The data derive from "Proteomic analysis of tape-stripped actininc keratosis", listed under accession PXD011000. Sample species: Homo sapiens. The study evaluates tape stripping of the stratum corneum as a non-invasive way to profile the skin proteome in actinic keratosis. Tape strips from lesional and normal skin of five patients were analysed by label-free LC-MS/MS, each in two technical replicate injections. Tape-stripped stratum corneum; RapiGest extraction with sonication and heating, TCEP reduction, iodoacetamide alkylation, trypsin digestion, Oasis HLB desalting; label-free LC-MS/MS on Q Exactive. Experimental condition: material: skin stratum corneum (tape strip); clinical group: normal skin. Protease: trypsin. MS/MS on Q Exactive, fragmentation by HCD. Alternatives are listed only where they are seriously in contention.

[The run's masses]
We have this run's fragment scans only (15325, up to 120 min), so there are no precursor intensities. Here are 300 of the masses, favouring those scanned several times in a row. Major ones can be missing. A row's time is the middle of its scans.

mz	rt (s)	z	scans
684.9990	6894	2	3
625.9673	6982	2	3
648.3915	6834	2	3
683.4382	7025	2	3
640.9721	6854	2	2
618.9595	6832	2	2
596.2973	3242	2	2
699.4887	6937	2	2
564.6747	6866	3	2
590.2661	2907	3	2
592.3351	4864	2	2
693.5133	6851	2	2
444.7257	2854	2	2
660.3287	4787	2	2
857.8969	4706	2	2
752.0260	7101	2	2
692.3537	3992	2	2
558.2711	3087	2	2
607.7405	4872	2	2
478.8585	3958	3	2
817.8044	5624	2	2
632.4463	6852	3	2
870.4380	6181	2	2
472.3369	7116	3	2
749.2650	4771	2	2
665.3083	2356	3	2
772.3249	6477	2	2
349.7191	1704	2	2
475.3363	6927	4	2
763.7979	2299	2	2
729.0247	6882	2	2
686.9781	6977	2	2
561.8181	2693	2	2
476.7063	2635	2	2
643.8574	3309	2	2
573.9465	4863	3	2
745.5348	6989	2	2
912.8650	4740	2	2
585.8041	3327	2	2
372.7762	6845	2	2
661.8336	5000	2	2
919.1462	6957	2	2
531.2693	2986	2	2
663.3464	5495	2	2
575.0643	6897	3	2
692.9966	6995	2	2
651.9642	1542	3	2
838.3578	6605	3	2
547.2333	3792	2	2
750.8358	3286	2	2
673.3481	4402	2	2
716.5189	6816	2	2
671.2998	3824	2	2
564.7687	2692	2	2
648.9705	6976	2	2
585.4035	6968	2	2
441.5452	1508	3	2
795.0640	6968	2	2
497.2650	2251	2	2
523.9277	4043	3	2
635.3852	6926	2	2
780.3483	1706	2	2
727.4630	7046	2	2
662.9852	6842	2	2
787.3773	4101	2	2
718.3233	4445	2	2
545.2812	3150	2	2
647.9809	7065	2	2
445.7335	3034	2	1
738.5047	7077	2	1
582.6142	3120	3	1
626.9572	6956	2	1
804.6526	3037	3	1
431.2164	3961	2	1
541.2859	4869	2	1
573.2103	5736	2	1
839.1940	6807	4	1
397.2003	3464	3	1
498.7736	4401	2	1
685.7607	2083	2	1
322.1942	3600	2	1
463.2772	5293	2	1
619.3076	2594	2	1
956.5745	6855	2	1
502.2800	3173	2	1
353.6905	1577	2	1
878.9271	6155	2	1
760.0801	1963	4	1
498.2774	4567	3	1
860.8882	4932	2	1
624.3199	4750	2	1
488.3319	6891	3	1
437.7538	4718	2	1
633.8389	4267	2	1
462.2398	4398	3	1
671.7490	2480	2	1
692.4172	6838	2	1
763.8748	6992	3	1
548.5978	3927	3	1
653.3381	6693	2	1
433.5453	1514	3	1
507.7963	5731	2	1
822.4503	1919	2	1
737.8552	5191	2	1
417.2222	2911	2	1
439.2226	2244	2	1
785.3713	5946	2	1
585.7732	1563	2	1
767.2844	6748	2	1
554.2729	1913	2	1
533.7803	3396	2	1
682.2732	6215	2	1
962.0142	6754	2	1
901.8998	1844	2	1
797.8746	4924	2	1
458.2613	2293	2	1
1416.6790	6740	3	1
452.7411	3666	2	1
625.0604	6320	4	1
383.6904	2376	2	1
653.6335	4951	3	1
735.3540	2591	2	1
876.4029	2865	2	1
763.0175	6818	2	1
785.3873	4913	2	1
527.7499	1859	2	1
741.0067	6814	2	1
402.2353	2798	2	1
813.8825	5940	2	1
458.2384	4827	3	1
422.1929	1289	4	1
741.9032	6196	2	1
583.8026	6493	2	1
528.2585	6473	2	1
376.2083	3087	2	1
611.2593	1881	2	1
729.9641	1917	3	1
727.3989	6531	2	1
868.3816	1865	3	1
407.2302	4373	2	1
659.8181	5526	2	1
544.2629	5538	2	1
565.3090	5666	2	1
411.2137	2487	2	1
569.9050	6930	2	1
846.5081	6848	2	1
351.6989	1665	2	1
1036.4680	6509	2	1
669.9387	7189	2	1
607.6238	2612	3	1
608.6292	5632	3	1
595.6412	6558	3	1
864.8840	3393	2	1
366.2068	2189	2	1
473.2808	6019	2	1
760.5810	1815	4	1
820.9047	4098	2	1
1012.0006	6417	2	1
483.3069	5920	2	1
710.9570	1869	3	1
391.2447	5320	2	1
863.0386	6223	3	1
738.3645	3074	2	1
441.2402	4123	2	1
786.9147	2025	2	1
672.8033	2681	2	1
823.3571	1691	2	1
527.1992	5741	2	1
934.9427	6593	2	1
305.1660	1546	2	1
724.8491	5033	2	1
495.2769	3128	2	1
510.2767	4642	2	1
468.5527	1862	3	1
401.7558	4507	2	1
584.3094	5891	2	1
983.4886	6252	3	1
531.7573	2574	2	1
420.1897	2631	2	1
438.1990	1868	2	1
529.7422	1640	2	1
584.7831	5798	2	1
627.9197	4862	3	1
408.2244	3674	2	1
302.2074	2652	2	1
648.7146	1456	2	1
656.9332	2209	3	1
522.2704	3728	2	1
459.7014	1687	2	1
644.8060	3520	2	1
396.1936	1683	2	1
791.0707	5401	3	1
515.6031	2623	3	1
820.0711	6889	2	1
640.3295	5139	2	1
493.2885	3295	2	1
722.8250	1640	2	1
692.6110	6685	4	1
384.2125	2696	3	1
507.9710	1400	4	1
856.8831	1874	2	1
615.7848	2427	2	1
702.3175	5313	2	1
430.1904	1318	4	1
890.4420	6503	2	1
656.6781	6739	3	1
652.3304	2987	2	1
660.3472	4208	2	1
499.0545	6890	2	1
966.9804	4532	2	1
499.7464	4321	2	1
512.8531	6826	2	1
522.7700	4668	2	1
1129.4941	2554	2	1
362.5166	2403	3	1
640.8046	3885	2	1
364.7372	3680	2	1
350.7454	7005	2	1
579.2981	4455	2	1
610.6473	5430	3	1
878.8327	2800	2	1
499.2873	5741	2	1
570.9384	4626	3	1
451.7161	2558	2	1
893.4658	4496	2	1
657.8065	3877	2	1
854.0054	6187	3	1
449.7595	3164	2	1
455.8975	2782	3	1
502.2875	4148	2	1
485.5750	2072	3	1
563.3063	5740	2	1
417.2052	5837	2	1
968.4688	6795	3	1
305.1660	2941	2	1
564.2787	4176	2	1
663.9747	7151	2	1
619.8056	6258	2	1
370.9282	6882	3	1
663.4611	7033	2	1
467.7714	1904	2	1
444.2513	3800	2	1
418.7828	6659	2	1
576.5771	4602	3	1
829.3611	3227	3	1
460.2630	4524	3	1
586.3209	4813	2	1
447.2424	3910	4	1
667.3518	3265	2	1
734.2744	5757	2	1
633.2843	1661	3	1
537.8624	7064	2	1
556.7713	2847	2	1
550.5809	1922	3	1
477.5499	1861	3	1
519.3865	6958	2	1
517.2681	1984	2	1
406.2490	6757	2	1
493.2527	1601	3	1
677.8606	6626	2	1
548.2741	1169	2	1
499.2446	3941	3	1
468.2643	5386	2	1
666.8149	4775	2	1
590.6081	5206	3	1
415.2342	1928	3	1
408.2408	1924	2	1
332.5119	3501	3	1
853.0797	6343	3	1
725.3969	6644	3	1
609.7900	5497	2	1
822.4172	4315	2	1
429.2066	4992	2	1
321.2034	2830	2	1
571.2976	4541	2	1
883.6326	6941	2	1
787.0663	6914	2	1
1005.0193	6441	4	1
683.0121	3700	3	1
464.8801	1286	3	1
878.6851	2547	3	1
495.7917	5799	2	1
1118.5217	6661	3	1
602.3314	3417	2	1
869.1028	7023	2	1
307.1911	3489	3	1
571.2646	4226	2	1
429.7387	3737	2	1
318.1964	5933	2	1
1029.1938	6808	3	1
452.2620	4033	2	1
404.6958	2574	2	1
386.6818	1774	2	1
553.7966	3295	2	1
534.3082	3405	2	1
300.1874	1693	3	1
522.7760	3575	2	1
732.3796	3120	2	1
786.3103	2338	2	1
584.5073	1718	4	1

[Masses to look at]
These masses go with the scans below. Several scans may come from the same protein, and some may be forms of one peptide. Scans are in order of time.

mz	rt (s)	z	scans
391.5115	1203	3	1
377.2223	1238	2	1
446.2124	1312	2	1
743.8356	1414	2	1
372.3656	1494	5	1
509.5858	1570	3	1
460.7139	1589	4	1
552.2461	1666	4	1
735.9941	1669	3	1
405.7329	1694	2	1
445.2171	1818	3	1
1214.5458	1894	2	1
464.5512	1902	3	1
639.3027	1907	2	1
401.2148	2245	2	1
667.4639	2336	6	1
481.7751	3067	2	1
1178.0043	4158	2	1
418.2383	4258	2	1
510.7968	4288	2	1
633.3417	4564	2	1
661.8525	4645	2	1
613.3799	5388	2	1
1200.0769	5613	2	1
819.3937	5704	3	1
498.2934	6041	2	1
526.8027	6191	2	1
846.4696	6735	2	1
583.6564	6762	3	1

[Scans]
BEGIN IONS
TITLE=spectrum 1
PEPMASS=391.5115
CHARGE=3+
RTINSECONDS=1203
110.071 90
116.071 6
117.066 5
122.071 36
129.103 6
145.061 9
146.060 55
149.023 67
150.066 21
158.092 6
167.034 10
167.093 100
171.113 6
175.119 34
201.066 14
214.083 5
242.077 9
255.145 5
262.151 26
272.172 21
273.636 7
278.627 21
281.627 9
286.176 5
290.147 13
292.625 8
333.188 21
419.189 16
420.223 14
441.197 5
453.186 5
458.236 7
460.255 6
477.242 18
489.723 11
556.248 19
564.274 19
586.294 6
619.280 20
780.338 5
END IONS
Identified fragments: 175.119 is y1, 290.147 is y2, 419.189 is y3, 556.248 is y4, 278.627 is y4(2+), 780.338 is y6, 441.197 is y7(2+), 489.723 is y8(2+), 158.092 is y1-NH3, 167.093 is a1, 110.071 is Imm-H
Best hit: [Carbamidomethyl]-HPTSHHEDR
Reliability: leaning
Alternative assignments: H[Carbamidomethyl]PTSHHEDR (doubtful)
Positional isomers that this scan does not fully resolve.
Protein: Filaggrin (FLG, P20930)

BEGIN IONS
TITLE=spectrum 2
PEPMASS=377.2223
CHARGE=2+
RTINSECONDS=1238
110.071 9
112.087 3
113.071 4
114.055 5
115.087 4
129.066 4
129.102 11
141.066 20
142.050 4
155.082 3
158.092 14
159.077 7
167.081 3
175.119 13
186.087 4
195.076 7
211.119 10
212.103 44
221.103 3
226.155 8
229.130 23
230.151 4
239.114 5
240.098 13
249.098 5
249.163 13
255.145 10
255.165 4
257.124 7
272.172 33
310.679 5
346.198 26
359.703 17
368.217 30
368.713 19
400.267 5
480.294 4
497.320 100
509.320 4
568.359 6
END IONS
Identified fragments: 175.119 is y1, 272.172 is y2, 400.267 is y3, 497.320 is y4, 249.163 is y4(2+), 568.359 is y5, 186.087 is b2, 257.124 is b3, 255.145 is y2-NH3, 480.294 is y4-NH3, 239.114 is b3-H2O, 240.098 is b3-NH3, 158.092 is a2, 229.130 is a3, 368.217 is parent-H2O(2+), 368.713 is parent-NH3(2+), 129.066 is internal GA, 226.155 is internal PK, 112.087 is Imm-R-NH3
Best hit: QGAPKPR
Reliability: fairly confident
Protein: Pre-mRNA-splicing factor SYF1 (XAB2, Q9HCS7)

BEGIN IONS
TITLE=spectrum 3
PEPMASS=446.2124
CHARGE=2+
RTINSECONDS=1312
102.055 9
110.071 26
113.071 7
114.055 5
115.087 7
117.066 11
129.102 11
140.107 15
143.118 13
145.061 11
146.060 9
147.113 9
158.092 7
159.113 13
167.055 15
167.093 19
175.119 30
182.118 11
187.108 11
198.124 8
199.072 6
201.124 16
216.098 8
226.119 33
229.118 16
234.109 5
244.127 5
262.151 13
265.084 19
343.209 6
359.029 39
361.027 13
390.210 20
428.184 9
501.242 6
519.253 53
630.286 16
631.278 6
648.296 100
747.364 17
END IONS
Identified fragments: 175.119 is y1, 262.151 is y2, 390.210 is y3, 519.253 is y4, 648.296 is y5, 747.364 is y6, 145.061 is b2, 244.127 is b3, 158.092 is y1-NH3, 501.242 is y4-H2O, 630.286 is y5-H2O, 226.119 is b3-H2O, 117.066 is a2, 159.113 is internal SV-CO, 187.108 is internal SV, 201.124 is internal VQ[Deamidated]-CO, 216.098 is internal QS, 229.118 is internal VQ[Deamidated], 102.055 is Imm-E
Best hit: GSVQ[Deamidated]EQSR
Reliability: confident
Protein: Filaggrin (FLG, P20930)

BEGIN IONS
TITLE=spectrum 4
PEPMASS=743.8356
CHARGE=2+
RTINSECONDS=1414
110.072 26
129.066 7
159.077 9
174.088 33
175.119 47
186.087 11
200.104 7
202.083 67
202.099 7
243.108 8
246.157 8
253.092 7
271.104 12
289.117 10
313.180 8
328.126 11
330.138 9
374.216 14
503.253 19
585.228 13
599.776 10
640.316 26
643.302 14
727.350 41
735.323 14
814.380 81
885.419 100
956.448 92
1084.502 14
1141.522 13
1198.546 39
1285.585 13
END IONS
Identified fragments: 175.119 is y1, 246.157 is y2, 374.216 is y3, 503.253 is y4, 640.316 is y5, 727.350 is y6, 814.380 is y7, 885.419 is y8, 956.448 is y9, 1084.502 is y10, 1141.522 is y11, 1198.546 is y12, 599.776 is y12(2+), 1285.585 is y13, 643.302 is y13(2+), 202.083 is b2, 289.117 is b3, 271.104 is b3-H2O, 328.126 is b4-H2O, 585.228 is b7-NH3, 174.088 is a2, 735.323 is parent-NH3(2+), 159.077 is internal AS, 186.087 is internal GQ, 200.104 is internal QA, 243.108 is internal GGQ, 330.138 is internal SGGQ, 110.072 is Imm-H
Best hit: NSSGGQAASSHEQAR
Reliability: confident
Protein: Filaggrin (FLG, P20930)

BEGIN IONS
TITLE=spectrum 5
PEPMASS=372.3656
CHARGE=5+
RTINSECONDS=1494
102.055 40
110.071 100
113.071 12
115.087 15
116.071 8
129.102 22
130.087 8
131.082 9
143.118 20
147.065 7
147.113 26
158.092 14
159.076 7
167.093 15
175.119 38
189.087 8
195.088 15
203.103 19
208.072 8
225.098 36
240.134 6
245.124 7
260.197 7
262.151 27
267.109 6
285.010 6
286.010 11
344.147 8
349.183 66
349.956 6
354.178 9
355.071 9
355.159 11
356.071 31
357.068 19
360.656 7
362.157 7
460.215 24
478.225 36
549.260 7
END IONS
Identified fragments: 175.119 is y1, 262.151 is y2, 349.183 is y3, 478.225 is y4, 549.260 is y5, 225.098 is b2, 362.157 is b3, 158.092 is y1-NH3, 245.124 is y2-NH3, 460.215 is y4-H2O, 344.147 is b3-H2O, 131.082 is internal SA-CO, 159.076 is internal SA, 167.093 is internal GH-CO, 195.088 is internal GH, 267.109 is internal HE, 102.055 is Imm-E, 110.071 is Imm-H
Best hit: SHHEDRAGHGHSAESSR isolated at M+1
Reliability: fairly confident
Protein: Filaggrin (FLG, P20930)

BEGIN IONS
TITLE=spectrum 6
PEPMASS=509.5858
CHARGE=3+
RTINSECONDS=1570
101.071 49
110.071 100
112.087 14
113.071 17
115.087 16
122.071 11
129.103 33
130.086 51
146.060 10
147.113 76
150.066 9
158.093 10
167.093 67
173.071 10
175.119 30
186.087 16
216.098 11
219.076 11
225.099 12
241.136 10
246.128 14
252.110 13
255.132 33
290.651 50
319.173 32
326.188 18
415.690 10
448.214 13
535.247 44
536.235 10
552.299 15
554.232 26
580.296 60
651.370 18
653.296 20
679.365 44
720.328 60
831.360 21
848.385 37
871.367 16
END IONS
Identified fragments: 175.119 is y1, 319.173 is y3, 448.214 is y4, 535.247 is y5, 720.328 is y7, 848.385 is y8, 255.132 is b4(2+), 580.296 is b5, 290.651 is b5(2+), 679.365 is b6, 158.093 is y1-NH3, 216.098 is y4-NH3(2+), 831.360 is y8-NH3, 415.690 is y8-H2O(2+), 246.128 is b4-H2O(2+), 552.299 is a5, 651.370 is a6, 186.087 is internal QG, 225.099 is internal HS, 101.071 is Imm-Q, 110.071 is Imm-H, 112.087 is Imm-R-NH3
Best hit: RHSQAVQGQSEGSR
Reliability: confident
Protein: Filaggrin (FLG, P20930)

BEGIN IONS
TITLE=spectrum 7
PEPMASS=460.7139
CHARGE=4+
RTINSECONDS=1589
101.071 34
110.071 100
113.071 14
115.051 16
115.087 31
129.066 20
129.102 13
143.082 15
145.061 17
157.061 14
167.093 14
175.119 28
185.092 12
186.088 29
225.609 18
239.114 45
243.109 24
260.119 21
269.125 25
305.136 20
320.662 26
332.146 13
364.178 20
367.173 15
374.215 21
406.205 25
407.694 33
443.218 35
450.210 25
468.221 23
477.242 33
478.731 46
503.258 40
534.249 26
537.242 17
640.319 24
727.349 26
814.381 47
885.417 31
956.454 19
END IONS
Identified fragments: 175.119 is y1, 374.215 is y3, 503.258 is y4, 640.319 is y5, 320.662 is y5(2+), 727.349 is y6, 364.178 is y6(2+), 814.381 is y7, 407.694 is y7(2+), 885.417 is y8, 956.454 is y9, 478.731 is y9(2+), 239.114 is b2, 367.173 is b3, 468.221 is b4, 534.249 is y10-NH3(2+), 450.210 is b4-H2O, 225.609 is b4-H2O(2+), 537.242 is b5-H2O, 269.125 is b5-H2O(2+), 115.051 is internal GG, 115.087 is internal AA-CO, 143.082 is internal AA, 145.061 is internal SG, 186.088 is internal GQ, 243.109 is internal GGQ, 101.071 is Imm-Q, 110.071 is Imm-H
Best hit: HTQTSSGGQAASSHEQAR
Reliability: confident
Protein: Filaggrin (FLG, P20930)

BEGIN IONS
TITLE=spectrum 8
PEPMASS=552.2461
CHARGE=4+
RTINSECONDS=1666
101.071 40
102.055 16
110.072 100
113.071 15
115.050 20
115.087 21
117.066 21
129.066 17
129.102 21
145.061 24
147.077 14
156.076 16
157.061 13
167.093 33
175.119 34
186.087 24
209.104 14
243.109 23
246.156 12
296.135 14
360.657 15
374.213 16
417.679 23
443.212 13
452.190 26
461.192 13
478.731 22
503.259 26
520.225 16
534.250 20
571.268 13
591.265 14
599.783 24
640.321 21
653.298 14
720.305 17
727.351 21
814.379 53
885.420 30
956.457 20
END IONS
Compared with scan 4, this peptide measures about 719.30 Da heavier. Recurring here: that scan's y3, y4, y5, y6, y7, y8, y9 and y12(2+).
Identified fragments: 175.119 is y1, 246.156 is y2, 374.213 is y3, 503.259 is y4, 640.321 is y5, 727.351 is y6, 814.379 is y7, 885.420 is y8, 443.212 is y8(2+), 956.457 is y9, 478.731 is y9(2+), 571.268 is y11(2+), 599.783 is y12(2+), 145.061 is b2, 520.225 is b5, 591.265 is b6, 296.135 is b6(2+), 720.305 is b7, 360.657 is b7(2+), 417.679 is b8(2+), 461.192 is b9(2+), 534.250 is y10-NH3(2+), 452.190 is b9-H2O(2+), 117.066 is a2, 115.050 is internal GG, 186.087 is internal GQ, 209.104 is internal HA, 243.109 is internal GGQ, 101.071 is Imm-Q, 102.055 is Imm-E, 110.072 is Imm-H
Best hit: SGTHHAENSSGGQAASSHEQAR
Reliability: confident
Protein: Filaggrin (FLG, P20930)

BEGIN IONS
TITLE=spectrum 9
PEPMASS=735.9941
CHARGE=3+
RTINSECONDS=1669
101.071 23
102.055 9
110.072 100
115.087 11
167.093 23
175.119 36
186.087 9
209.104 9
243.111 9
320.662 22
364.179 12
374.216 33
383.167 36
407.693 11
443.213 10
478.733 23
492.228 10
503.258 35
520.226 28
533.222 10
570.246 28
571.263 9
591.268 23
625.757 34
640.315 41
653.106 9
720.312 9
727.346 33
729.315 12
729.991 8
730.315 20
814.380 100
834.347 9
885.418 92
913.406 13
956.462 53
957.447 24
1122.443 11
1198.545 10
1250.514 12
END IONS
The same neutral mass as scan 8, in a different charge state and at about the same time. Recurring here: scan 8's y5, y6, y7, y8, y8(2+), y9, y9(2+) and y11(2+).
Identified fragments: 175.119 is y1, 374.216 is y3, 503.258 is y4, 640.315 is y5, 320.662 is y5(2+), 727.346 is y6, 364.179 is y6(2+), 814.380 is y7, 407.693 is y7(2+), 885.418 is y8, 443.213 is y8(2+), 956.462 is y9, 478.733 is y9(2+), 571.263 is y11(2+), 1198.545 is y12, 383.167 is b4, 520.226 is b5, 591.268 is b6, 720.312 is b7, 834.347 is b8, 533.222 is b11(2+), 1122.443 is b12, 1250.514 is b13, 625.757 is b13(2+), 492.228 is a5, 729.991 is parent-H2O(3+), 730.315 is parent-NH3(3+), 186.087 is internal GQ, 209.104 is internal HA, 243.111 is internal GGQ, 101.071 is Imm-Q, 102.055 is Imm-E, 110.072 is Imm-H
Best hit: SGTHHAENSSGGQAASSHEQAR
Reliability: confident
Protein: Filaggrin (FLG, P20930)

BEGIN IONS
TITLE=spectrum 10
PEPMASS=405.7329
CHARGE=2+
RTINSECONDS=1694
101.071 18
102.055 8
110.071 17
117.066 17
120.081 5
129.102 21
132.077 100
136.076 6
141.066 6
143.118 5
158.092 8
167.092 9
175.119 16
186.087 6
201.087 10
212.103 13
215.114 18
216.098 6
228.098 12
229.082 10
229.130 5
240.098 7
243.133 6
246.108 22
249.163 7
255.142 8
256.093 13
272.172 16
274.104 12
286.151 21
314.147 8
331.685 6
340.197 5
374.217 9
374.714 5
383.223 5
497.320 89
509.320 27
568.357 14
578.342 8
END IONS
Compared with scan 2, this peptide measures about 57.02 Da heavier. Recurring here: scan 2's y1, y2, y4, y4(2+) and y5. Moved by the same mass: that scan's b3 to 314.147.
Identified fragments: 175.119 is y1, 272.172 is y2, 497.320 is y4, 249.163 is y4(2+), 568.357 is y5, 186.087 is b1, 314.147 is b3, 255.142 is y2-NH3, 158.092 is a1, 215.114 is a2, 286.151 is a3, 101.071 is Imm-Q
Best hit: [Carbamidomethyl]-QGAPKPR
Reliability: fairly confident
Protein: Pre-mRNA-splicing factor SYF1 (XAB2, Q9HCS7)

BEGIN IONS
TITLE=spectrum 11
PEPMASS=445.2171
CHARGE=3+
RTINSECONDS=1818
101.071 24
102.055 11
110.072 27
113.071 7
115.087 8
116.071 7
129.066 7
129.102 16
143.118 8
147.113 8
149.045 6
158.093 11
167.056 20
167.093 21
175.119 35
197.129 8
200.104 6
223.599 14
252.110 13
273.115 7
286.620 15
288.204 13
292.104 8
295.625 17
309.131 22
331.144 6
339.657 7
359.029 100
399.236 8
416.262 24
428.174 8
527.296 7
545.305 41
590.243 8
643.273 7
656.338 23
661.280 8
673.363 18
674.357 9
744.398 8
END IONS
Identified fragments: 175.119 is y1, 288.204 is y2, 416.262 is y3, 545.305 is y4, 673.363 is y5, 744.398 is y6, 309.131 is b2, 223.599 is b3(2+), 252.110 is b4(2+), 590.243 is b5, 295.625 is b5(2+), 661.280 is b6, 331.144 is b6(2+), 158.093 is y1-NH3, 399.236 is y3-NH3, 527.296 is y4-H2O, 656.338 is y5-NH3, 292.104 is b2-NH3, 286.620 is b5-H2O(2+), 643.273 is b6-H2O, 200.104 is internal AQ, 101.071 is Imm-Q, 102.055 is Imm-E, 110.072 is Imm-H
Best hit: [Carbamidomethyl]-NHHGSAQEQLR
Reliability: leaning
Protein: Filaggrin (FLG, P20930), if the peptide is right

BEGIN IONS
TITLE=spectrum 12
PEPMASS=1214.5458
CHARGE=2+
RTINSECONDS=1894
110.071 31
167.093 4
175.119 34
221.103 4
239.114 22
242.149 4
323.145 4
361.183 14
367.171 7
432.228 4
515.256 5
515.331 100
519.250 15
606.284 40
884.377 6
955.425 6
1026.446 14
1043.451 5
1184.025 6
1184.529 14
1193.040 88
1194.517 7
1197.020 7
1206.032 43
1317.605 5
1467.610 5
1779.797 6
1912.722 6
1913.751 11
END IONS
Relative to scan 7, this peptide measures about 588.25 Da heavier. Shared peaks include that scan's b2, b3 and y1.
Identified fragments: 175.119 is y1, 361.183 is y3, 519.250 is y5, 606.284 is y6, 239.114 is b2, 367.171 is b3, 884.377 is b9, 955.425 is b10, 1026.446 is b11, 221.103 is b2-H2O, 1206.032 is parent-NH3(2+), 110.071 is Imm-H
Best hit: HTQTSSGGQAASSHEQ[Deamidated]ARSSAGER
Reliability: leaning
Alternative assignments: HTQTSSGGQ[Deamidated]AASSHEQARSSAGER (doubtful)
Protein: Filaggrin (FLG, P20930)

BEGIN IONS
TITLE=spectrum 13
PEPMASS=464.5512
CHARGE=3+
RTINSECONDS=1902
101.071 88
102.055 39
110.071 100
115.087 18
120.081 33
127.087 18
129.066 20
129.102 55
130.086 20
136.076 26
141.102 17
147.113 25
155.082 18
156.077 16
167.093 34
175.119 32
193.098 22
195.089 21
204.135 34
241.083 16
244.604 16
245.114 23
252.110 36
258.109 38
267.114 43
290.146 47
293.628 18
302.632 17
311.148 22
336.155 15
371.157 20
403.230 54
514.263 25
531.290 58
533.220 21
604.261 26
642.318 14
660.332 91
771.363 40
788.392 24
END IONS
Identified fragments: 290.146 is y2, 403.230 is y3, 531.290 is y4, 660.332 is y5, 788.392 is y6, 252.110 is b2, 195.089 is b3(2+), 533.220 is b5, 267.114 is b5(2+), 604.261 is b6, 302.632 is b6(2+), 514.263 is y4-NH3, 642.318 is y5-H2O, 771.363 is y6-NH3, 371.157 is b3-H2O, 258.109 is b5-H2O(2+), 293.628 is b6-H2O(2+), 101.071 is Imm-Q, 102.055 is Imm-E, 110.071 is Imm-H
Best hit: NHHGSAQEQLRD
Reliability: confident
Protein: Filaggrin (FLG, P20930)

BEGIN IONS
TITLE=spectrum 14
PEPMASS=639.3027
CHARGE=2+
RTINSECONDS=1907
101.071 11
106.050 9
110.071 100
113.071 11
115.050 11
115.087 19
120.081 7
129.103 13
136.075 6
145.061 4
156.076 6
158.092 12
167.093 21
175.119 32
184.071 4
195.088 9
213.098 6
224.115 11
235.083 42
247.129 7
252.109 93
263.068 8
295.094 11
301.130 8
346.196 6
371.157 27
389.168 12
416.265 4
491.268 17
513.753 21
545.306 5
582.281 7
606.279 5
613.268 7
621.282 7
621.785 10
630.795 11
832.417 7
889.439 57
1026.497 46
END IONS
Identified fragments: 175.119 is y1, 416.265 is y3, 545.306 is y4, 832.417 is y7, 889.439 is y8, 1026.497 is y9, 513.753 is y9(2+), 582.281 is y10(2+), 252.109 is b2, 389.168 is b3, 158.092 is y1-NH3, 235.083 is b2-NH3, 371.157 is b3-H2O, 224.115 is a2, 630.795 is parent-NH3(2+), 145.061 is internal GS, 167.093 is internal HG-CO, 195.088 is internal HG, 101.071 is Imm-Q, 110.071 is Imm-H
Best hit: NHHGSAQ[Deamidated]EQLR
Reliability: fairly confident
Protein: Filaggrin (FLG, P20930)

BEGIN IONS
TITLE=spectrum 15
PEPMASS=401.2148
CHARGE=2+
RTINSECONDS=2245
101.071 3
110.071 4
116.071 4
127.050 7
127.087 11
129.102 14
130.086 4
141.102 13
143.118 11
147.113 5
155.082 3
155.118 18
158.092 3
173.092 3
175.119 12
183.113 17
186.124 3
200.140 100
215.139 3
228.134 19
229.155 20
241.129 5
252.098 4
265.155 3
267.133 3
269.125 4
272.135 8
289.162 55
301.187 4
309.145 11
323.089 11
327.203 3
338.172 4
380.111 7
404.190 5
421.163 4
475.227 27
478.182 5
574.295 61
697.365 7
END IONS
Identified fragments: 175.119 is y1, 289.162 is y2, 404.190 is y3, 475.227 is y4, 574.295 is y5, 228.134 is b2, 327.203 is b3, 158.092 is y1-NH3, 272.135 is y2-NH3, 200.140 is a2
Best hit: NIVADNR
Reliability: confident
Protein: N-fatty-acyl-amino acid synthase/hydrolase PM20D1 (PM20D1, Q6GTS8)

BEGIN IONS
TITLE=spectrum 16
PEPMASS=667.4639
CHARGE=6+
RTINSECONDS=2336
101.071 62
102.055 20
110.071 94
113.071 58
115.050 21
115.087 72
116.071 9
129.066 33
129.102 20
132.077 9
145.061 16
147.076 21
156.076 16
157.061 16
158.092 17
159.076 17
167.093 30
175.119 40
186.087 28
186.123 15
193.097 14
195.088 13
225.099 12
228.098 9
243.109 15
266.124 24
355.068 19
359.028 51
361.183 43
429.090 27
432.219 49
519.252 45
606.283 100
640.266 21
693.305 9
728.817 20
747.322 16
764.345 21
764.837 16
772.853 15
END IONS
Identified fragments: 175.119 is y1, 361.183 is y3, 432.219 is y4, 519.252 is y5, 606.283 is y6, 772.853 is y15(2+), 129.066 is b2, 266.124 is b3, 747.322 is b8, 158.092 is y1-NH3, 693.305 is y13-NH3(2+), 728.817 is y14-NH3(2+), 764.345 is y15-NH3(2+), 101.071 is a2, 115.050 is internal GG, 145.061 is internal SG, 159.076 is internal SA, 167.093 is internal GH-CO, 186.087 is internal GQ, 195.088 is internal GH, 225.099 is internal HS, 243.109 is internal GGQ, 102.055 is Imm-E, 110.071 is Imm-H
Best hit: AGHGHSAESSRQSGTHHAENSSGGQAASSHEQ[Deamidated]ARSSAGER isolated at M+1
Reliability: doubtful
Alternative assignments: AGHGHSAESSRQSGTHHAEN[Deamidated]SSGGQAASSHEQARSSAGER isolated at M+1 (doubtful); AGHGHSAESSRQ[Deamidated]SGTHHAENSSGGQAASSHEQARSSAGER isolated at M+1 (doubtful); AGHGHSAESSRQSGTHHAENSSGGQ[Deamidated]AASSHEQARSSAGER isolated at M+1 (doubtful)
Protein: Filaggrin (FLG, P20930), if the peptide is right

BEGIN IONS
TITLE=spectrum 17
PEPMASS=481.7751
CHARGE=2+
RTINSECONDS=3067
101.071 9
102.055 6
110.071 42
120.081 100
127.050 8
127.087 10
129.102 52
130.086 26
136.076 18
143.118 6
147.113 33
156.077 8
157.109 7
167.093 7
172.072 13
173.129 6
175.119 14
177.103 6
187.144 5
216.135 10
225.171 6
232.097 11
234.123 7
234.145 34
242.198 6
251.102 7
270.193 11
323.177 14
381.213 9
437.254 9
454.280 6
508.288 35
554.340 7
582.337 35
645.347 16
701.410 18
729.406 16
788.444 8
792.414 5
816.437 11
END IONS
Identified fragments: 147.113 is y1, 234.145 is y2, 381.213 is y3, 270.193 is b2, 454.280 is b4, 582.337 is b5, 729.406 is b6, 816.437 is b7, 129.102 is y1-H2O, 130.086 is y1-NH3, 216.135 is y2-H2O, 437.254 is b4-NH3, 242.198 is a2, 554.340 is a5, 701.410 is a6, 788.444 is a7, 101.071 is Imm-Q, 120.081 is Imm-F
Best hit: RIPSQFSK
Reliability: confident
Protein: N-fatty-acyl-amino acid synthase/hydrolase PM20D1 (PM20D1, Q6GTS8)

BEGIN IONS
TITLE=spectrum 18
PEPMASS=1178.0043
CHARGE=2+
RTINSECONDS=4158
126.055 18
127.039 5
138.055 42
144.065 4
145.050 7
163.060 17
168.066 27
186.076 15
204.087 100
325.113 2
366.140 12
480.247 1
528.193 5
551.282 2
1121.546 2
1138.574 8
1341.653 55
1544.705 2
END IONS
Identified fragments: 480.247 is y4, 551.282 is y5, 138.055 is oxonium HexNAc fragment, 144.065 is oxonium HexNAc fragment, 168.066 is oxonium HexNAc-2H2O, 186.076 is oxonium HexNAc-H2O, 204.087 is oxonium HexNAc, 366.140 is oxonium HexHexNAc, 528.193 is oxonium Hex2HexNAc, 1138.574 is Y0, 1341.653 is Y1, 1544.705 is Y2
Best hit: SN[Glycan:HexNAc2Hex5]TTALAEFGK
Reliability: fairly confident
Protein: N-fatty-acyl-amino acid synthase/hydrolase PM20D1 (PM20D1, Q6GTS8)

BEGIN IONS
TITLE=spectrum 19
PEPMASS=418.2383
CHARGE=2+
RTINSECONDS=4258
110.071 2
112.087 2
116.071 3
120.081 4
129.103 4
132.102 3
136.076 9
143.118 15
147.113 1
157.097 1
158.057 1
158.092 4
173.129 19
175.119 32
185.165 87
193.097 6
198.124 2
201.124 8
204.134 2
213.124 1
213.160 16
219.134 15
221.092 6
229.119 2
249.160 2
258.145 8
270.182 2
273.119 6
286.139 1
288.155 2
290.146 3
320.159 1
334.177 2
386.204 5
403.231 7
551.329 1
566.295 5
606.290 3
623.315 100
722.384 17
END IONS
Identified fragments: 175.119 is y1, 290.146 is y2, 403.231 is y3, 566.295 is y4, 623.315 is y5, 722.384 is y6, 213.160 is b2, 270.182 is b3, 158.092 is y1-NH3, 273.119 is y2-NH3, 386.204 is y3-NH3, 606.290 is y5-NH3, 185.165 is a2, 129.103 is internal VG-CO, 157.097 is internal VG, 193.097 is internal GY-CO, 201.124 is internal LD-CO, 221.092 is internal GY, 229.119 is internal LD, 320.159 is internal VGY, 334.177 is internal GYL, 112.087 is Imm-R-NH3, 136.076 is Imm-Y
Best hit: LVGYLDR
Reliability: confident
Protein: Prosaposin (PSAP, P07602)

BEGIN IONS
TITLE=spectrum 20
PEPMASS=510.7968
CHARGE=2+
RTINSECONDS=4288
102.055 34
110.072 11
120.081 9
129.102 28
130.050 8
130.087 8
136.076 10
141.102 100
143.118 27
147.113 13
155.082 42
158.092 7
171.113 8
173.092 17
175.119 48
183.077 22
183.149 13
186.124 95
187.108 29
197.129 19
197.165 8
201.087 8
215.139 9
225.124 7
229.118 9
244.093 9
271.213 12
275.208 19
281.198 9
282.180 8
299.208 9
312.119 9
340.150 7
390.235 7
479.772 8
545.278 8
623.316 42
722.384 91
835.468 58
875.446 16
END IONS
Compared with scan 19, this peptide measures about 185.12 Da heavier. Recurring here: that scan's y1, y5 and y6.
Identified fragments: 175.119 is y1, 623.316 is y5, 722.384 is y6, 835.468 is y7, 186.124 is b1, 299.208 is b2, 158.092 is y1-NH3, 281.198 is b2-H2O, 282.180 is b2-NH3, 271.213 is a2, 229.118 is internal LD, 136.076 is Imm-Y
Best hit: [Carbamidomethyl]-KLVGYLDR
Reliability: fairly confident
Protein: Prosaposin (PSAP, P07602)

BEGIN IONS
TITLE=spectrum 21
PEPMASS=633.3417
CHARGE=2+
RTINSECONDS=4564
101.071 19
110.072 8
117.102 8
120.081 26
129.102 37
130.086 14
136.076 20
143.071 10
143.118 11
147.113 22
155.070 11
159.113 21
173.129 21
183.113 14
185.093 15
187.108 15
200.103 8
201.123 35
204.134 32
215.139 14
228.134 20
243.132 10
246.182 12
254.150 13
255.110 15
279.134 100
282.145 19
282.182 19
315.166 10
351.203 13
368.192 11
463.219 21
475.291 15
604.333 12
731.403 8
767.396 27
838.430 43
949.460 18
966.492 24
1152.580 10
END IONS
Identified fragments: 147.113 is y1, 246.182 is y2, 475.291 is y4, 604.333 is y5, 767.396 is y6, 838.430 is y7, 966.492 is y8, 1152.580 is y10, 201.123 is b2, 129.102 is y1-H2O, 130.086 is y1-NH3, 949.460 is y8-NH3, 183.113 is b2-H2O, 282.182 is b3-H2O, 173.129 is a2, 315.166 is internal SVQ, 101.071 is Imm-Q, 136.076 is Imm-Y
Best hit: ISVQAYETQVK
Reliability: confident
Protein: N-fatty-acyl-amino acid synthase/hydrolase PM20D1 (PM20D1, Q6GTS8)

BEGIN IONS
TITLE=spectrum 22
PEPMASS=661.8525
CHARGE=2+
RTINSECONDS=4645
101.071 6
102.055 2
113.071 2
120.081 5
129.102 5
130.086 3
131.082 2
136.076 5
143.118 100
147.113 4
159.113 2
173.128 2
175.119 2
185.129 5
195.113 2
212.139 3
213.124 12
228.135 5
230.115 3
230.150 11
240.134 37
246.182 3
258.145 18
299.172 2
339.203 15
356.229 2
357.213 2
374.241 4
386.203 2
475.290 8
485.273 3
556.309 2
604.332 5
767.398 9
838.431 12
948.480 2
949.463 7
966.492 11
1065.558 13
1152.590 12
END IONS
Relative to scan 21, the neutral mass is about 57.02 Da heavier. The peaks in common include that scan's y1, y2, y4, y5, y6, y7, y8 and y10. Moved by the same mass: that scan's b2 to 258.145.
Identified fragments: 147.113 is y1, 246.182 is y2, 374.241 is y3, 475.290 is y4, 604.332 is y5, 767.398 is y6, 838.431 is y7, 966.492 is y8, 1065.558 is y9, 1152.590 is y10, 258.145 is b2, 357.213 is b3, 485.273 is b4, 556.309 is b5, 949.463 is b8, 129.102 is y1-H2O, 130.086 is y1-NH3, 356.229 is y3-H2O, 948.480 is y8-H2O, 240.134 is b2-H2O, 339.203 is b3-H2O, 143.118 is a1, 230.150 is a2, 228.135 is internal VQ, 230.115 is internal TQ, 299.172 is internal VQA, 386.203 is internal SVQA, 101.071 is Imm-Q, 102.055 is Imm-E, 136.076 is Imm-Y
Best hit: [Carbamidomethyl]-ISVQAYETQVK
Reliability: fairly confident
Protein: N-fatty-acyl-amino acid synthase/hydrolase PM20D1 (PM20D1, Q6GTS8)

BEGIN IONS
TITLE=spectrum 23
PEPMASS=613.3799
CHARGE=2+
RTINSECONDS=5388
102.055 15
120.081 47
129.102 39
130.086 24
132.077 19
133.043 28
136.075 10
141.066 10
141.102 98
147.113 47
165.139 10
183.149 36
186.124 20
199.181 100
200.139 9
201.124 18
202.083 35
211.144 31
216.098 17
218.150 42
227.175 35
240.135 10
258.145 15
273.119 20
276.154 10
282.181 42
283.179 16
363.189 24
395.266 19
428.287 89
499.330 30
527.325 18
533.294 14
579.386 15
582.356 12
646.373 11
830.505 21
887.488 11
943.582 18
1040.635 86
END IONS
Identified fragments: 147.113 is y1, 276.154 is y2, 363.189 is y3, 533.294 is y5, 646.373 is y6, 830.505 is y8, 943.582 is y9, 1040.635 is y10, 186.124 is b1, 283.179 is b2, 129.102 is y1-H2O, 130.086 is y1-NH3, 258.145 is y2-H2O, 282.181 is b5-NH3(2+), 395.266 is internal PIAL, 579.386 is internal PIALIA, 102.055 is Imm-E
Best hit: [Carbamidomethyl]-KPIALIAVSEK
Reliability: fairly confident
Alternative assignments: K[Carbamidomethyl]PIALIAVSEK (doubtful)
Positional isomers that this scan does not fully resolve.
Protein: N-fatty-acyl-amino acid synthase/hydrolase PM20D1 (PM20D1, Q6GTS8)

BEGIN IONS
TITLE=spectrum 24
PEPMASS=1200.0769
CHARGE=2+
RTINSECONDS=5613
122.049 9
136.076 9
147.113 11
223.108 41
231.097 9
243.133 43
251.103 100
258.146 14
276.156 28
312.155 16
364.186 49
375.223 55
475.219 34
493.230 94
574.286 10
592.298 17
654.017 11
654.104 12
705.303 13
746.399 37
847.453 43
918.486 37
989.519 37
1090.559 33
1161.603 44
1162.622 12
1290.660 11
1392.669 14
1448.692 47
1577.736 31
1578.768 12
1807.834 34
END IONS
Identified fragments: 147.113 is y1, 276.156 is y2, 375.223 is y3, 746.399 is y7, 847.453 is y8, 918.486 is y9, 989.519 is y10, 1090.559 is y11, 1161.603 is y12, 1290.660 is y13, 1577.736 is y16, 1807.834 is y18, 251.103 is b2, 364.186 is b3, 493.230 is b4, 592.298 is b5, 258.146 is y2-H2O, 475.219 is b4-H2O, 574.286 is b5-H2O, 223.108 is a2, 231.097 is internal TE, 243.133 is internal IE, 136.076 is Imm-Y
Best hit: SYIEVTEEGTEATAATGSNIVEK
Reliability: confident
Protein: Serpin B7 (SERPINB7, O75635)

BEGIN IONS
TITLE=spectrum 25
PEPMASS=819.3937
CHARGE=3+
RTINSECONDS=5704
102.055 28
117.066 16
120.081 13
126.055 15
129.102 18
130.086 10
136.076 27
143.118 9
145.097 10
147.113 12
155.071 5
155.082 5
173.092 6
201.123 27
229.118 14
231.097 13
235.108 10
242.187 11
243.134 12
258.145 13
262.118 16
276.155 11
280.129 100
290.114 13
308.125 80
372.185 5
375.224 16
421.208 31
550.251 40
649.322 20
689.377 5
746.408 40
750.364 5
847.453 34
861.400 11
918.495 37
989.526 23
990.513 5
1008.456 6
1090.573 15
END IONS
Compared with scan 24, this peptide measures about 57.02 Da heavier. Recurring here: scan 24's y1, y2, y3, y7, y8, y9, y10 and y11. Moved by the same mass: that scan's b2 to 308.125, b3 to 421.208, b4 to 550.251, b5 to 649.322.
Identified fragments: 147.113 is y1, 276.155 is y2, 375.224 is y3, 689.377 is y6, 746.408 is y7, 847.453 is y8, 918.495 is y9, 989.526 is y10, 1090.573 is y11, 308.125 is b2, 421.208 is b3, 550.251 is b4, 649.322 is b5, 750.364 is b6, 1008.456 is b8, 129.102 is y1-H2O, 130.086 is y1-NH3, 258.145 is y2-H2O, 290.114 is b2-H2O, 861.400 is b7-H2O, 117.066 is a1, 280.129 is a2, 145.097 is internal AT-CO, 155.082 is internal AT-H2O, 173.092 is internal AT, 201.123 is internal VT, 229.118 is internal EV, 231.097 is internal TE, 243.134 is internal IE, 102.055 is Imm-E, 136.076 is Imm-Y
Best hit: [Carbamidomethyl]-SYIEVTEEGTEATAATGSNIVEK
Reliability: leaning
Protein: Serpin B7 (SERPINB7, O75635), if the peptide is right

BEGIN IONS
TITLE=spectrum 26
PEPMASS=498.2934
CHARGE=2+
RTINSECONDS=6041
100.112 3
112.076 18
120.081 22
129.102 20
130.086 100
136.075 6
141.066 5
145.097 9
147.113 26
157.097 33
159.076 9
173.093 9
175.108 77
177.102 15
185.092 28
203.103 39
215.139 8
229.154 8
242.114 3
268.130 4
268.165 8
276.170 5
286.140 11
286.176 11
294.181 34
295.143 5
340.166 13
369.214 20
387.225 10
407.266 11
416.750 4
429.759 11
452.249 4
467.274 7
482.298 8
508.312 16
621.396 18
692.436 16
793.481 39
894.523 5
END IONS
Identified fragments: 147.113 is y1, 294.181 is y2, 407.266 is y3, 508.312 is y4, 621.396 is y5, 692.436 is y6, 793.481 is y7, 894.523 is y8, 203.103 is b2, 129.102 is y1-H2O, 130.086 is y1-NH3, 276.170 is y2-H2O, 185.092 is b2-H2O, 286.140 is b3-H2O, 175.108 is a2, 145.097 is internal TA-CO, 173.093 is internal TA, 215.139 is internal LT, 268.165 is internal TAL-H2O, 286.176 is internal TAL, 387.225 is internal TTAL, 120.081 is Imm-F
Best hit: TTTALTIFK
Reliability: confident
Protein: N-fatty-acyl-amino acid synthase/hydrolase PM20D1 (PM20D1, Q6GTS8)

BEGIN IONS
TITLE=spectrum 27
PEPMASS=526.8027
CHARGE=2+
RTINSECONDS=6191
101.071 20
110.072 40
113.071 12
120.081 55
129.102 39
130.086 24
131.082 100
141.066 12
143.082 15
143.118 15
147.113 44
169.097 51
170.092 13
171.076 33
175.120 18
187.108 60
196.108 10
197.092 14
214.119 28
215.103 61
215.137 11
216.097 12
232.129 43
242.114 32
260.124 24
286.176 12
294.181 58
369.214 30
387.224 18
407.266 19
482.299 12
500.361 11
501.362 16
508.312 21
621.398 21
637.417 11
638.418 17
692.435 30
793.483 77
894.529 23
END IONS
Against scan 26, the neutral mass is about 57.02 Da heavier. Shared peaks include that scan's y1, y2, y3, y4, y5, y6, y7 and y8. Shifted by that mass: that scan's b2 to 260.124.
Identified fragments: 147.113 is y1, 294.181 is y2, 407.266 is y3, 508.312 is y4, 621.398 is y5, 692.435 is y6, 793.483 is y7, 894.529 is y8, 260.124 is b2, 129.102 is y1-H2O, 130.086 is y1-NH3, 242.114 is b2-H2O, 131.082 is a1, 232.129 is a2, 215.137 is internal LT, 286.176 is internal TAL, 387.224 is internal TTAL, 120.081 is Imm-F
Best hit: [Carbamidomethyl]-TTTALTIFK
Reliability: fairly confident
Protein: N-fatty-acyl-amino acid synthase/hydrolase PM20D1 (PM20D1, Q6GTS8)

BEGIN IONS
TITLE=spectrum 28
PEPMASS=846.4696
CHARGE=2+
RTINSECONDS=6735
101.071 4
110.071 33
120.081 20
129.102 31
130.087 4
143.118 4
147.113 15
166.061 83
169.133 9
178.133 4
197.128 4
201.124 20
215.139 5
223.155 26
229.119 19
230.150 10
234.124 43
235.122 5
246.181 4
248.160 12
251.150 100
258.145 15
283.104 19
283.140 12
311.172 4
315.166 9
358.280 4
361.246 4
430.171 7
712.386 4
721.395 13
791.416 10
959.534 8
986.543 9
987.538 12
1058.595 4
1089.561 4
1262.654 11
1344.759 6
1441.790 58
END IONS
Identified fragments: 147.113 is y1, 248.160 is y2, 361.246 is y3, 959.534 is y8, 1058.595 is y9, 1344.759 is y12, 1441.790 is y13, 721.395 is y13(2+), 251.150 is b2, 1089.561 is b10, 129.102 is y1-H2O, 130.087 is y1-NH3, 230.150 is y2-H2O, 712.386 is y13-H2O(2+), 223.155 is a2, 197.128 is internal LT-H2O, 201.124 is internal TV, 215.139 is internal LT, 229.119 is internal EV, 283.140 is internal PGQ, 101.071 is Imm-Q, 110.071 is Imm-H
Best hit: IHPGQTVQEVLELTK
Reliability: confident
Protein: N-fatty-acyl-amino acid synthase/hydrolase PM20D1 (PM20D1, Q6GTS8)

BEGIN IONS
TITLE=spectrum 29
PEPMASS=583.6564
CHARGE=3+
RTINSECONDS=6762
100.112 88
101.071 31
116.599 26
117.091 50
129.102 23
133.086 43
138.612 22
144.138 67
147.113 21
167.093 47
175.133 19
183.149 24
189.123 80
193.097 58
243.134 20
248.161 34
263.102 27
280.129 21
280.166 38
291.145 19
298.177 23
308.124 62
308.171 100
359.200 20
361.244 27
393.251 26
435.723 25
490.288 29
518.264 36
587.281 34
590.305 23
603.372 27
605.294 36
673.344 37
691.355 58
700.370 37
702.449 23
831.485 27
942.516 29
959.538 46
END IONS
Identified fragments: 147.113 is y1, 248.161 is y2, 361.244 is y3, 490.288 is y4, 603.372 is y5, 831.485 is y7, 959.538 is y8, 308.171 is b2, 590.305 is b5, 691.355 is b6, 129.102 is y1-H2O, 942.516 is y8-NH3, 673.344 is b6-H2O, 101.071 is Imm-Q
Best hit: [Carbamidomethyl]-IHPGQTVQEVLELTK
Reliability: tentative
Alternative assignments: IH[Carbamidomethyl]PGQTVQEVLELTK (doubtful)
Positional isomers that this scan does not fully resolve.
Protein: N-fatty-acyl-amino acid synthase/hydrolase PM20D1 (PM20D1, Q6GTS8), if the peptide is right

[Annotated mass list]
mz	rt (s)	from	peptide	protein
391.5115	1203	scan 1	[Carbamidomethyl]-HPTSHHEDR (site uncertain)	FLG
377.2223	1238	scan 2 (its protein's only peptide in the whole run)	QGAPKPR	XAB2 (rests on one peptide)
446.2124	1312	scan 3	GSVQ[Deamidated]EQSR	FLG
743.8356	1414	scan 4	NSSGGQAASSHEQAR	FLG
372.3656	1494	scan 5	SHHEDRAGHGHSAESSR isolated at M+1	FLG
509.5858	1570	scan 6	RHSQAVQGQSEGSR	FLG
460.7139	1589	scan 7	HTQTSSGGQAASSHEQAR	FLG
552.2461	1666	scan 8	SGTHHAENSSGGQAASSHEQAR	FLG
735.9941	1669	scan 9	SGTHHAENSSGGQAASSHEQAR	FLG
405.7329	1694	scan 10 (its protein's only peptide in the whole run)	[Carbamidomethyl]-QGAPKPR	XAB2 (rests on one peptide)
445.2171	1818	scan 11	[Carbamidomethyl]-NHHGSAQEQLR (uncertain)	FLG, if the peptide is right
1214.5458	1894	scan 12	HTQTSSGGQAASSHEQ[Deamidated]ARSSAGER (uncertain)	FLG
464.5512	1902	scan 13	NHHGSAQEQLRD	FLG
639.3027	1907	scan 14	NHHGSAQ[Deamidated]EQLR	FLG
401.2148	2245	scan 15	NIVADNR	PM20D1
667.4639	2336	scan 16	AGHGHSAESSRQSGTHHAENSSGGQAASSHEQ[Deamidated]ARSSAGER isolated at M+1 (only a guess)	FLG, if the peptide is right
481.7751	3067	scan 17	RIPSQFSK	PM20D1
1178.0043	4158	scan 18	SN[Glycan:HexNAc2Hex5]TTALAEFGK	PM20D1
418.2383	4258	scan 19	LVGYLDR	PSAP
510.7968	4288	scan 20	[Carbamidomethyl]-KLVGYLDR	PSAP
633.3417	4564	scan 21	ISVQAYETQVK	PM20D1
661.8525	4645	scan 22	[Carbamidomethyl]-ISVQAYETQVK	PM20D1
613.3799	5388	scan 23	[Carbamidomethyl]-KPIALIAVSEK (site uncertain)	PM20D1
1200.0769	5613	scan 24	SYIEVTEEGTEATAATGSNIVEK	SERPINB7
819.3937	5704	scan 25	[Carbamidomethyl]-SYIEVTEEGTEATAATGSNIVEK (uncertain)	SERPINB7, if the peptide is right
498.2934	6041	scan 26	TTTALTIFK	PM20D1
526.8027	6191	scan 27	[Carbamidomethyl]-TTTALTIFK	PM20D1
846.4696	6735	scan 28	IHPGQTVQEVLELTK	PM20D1
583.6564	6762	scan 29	[Carbamidomethyl]-IHPGQTVQEVLELTK (only a guess)	PM20D1, if the peptide is right

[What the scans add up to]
- Scans 1, 3, 4, 5, 6, 7, 8, 9, 12, 13 and 14: 10 peptides of Filaggrin (FLG, P20930). These scans cover residues 2284-2300, 2302-2323, 2590-2601, 2630-2653, 2869-2882, 3241-3248 and 3577-3585 of its 4061 residues. Scans 11 and 16 may belong here too.
- Scans 15, 17, 18, 21, 22, 23, 26, 27 and 28: 7 peptides of N-fatty-acyl-amino acid synthase/hydrolase PM20D1 (PM20D1, Q6GTS8). These scans cover residues 38-45, 71-81, 232-242, 336-344, 364-385 and 470-480 of its 502 residues. Scan 29 may belong here too.
- Scans 19 and 20: 2 peptides of Prosaposin (PSAP, P07602). These scans cover residues 414-421 of its 524 residues.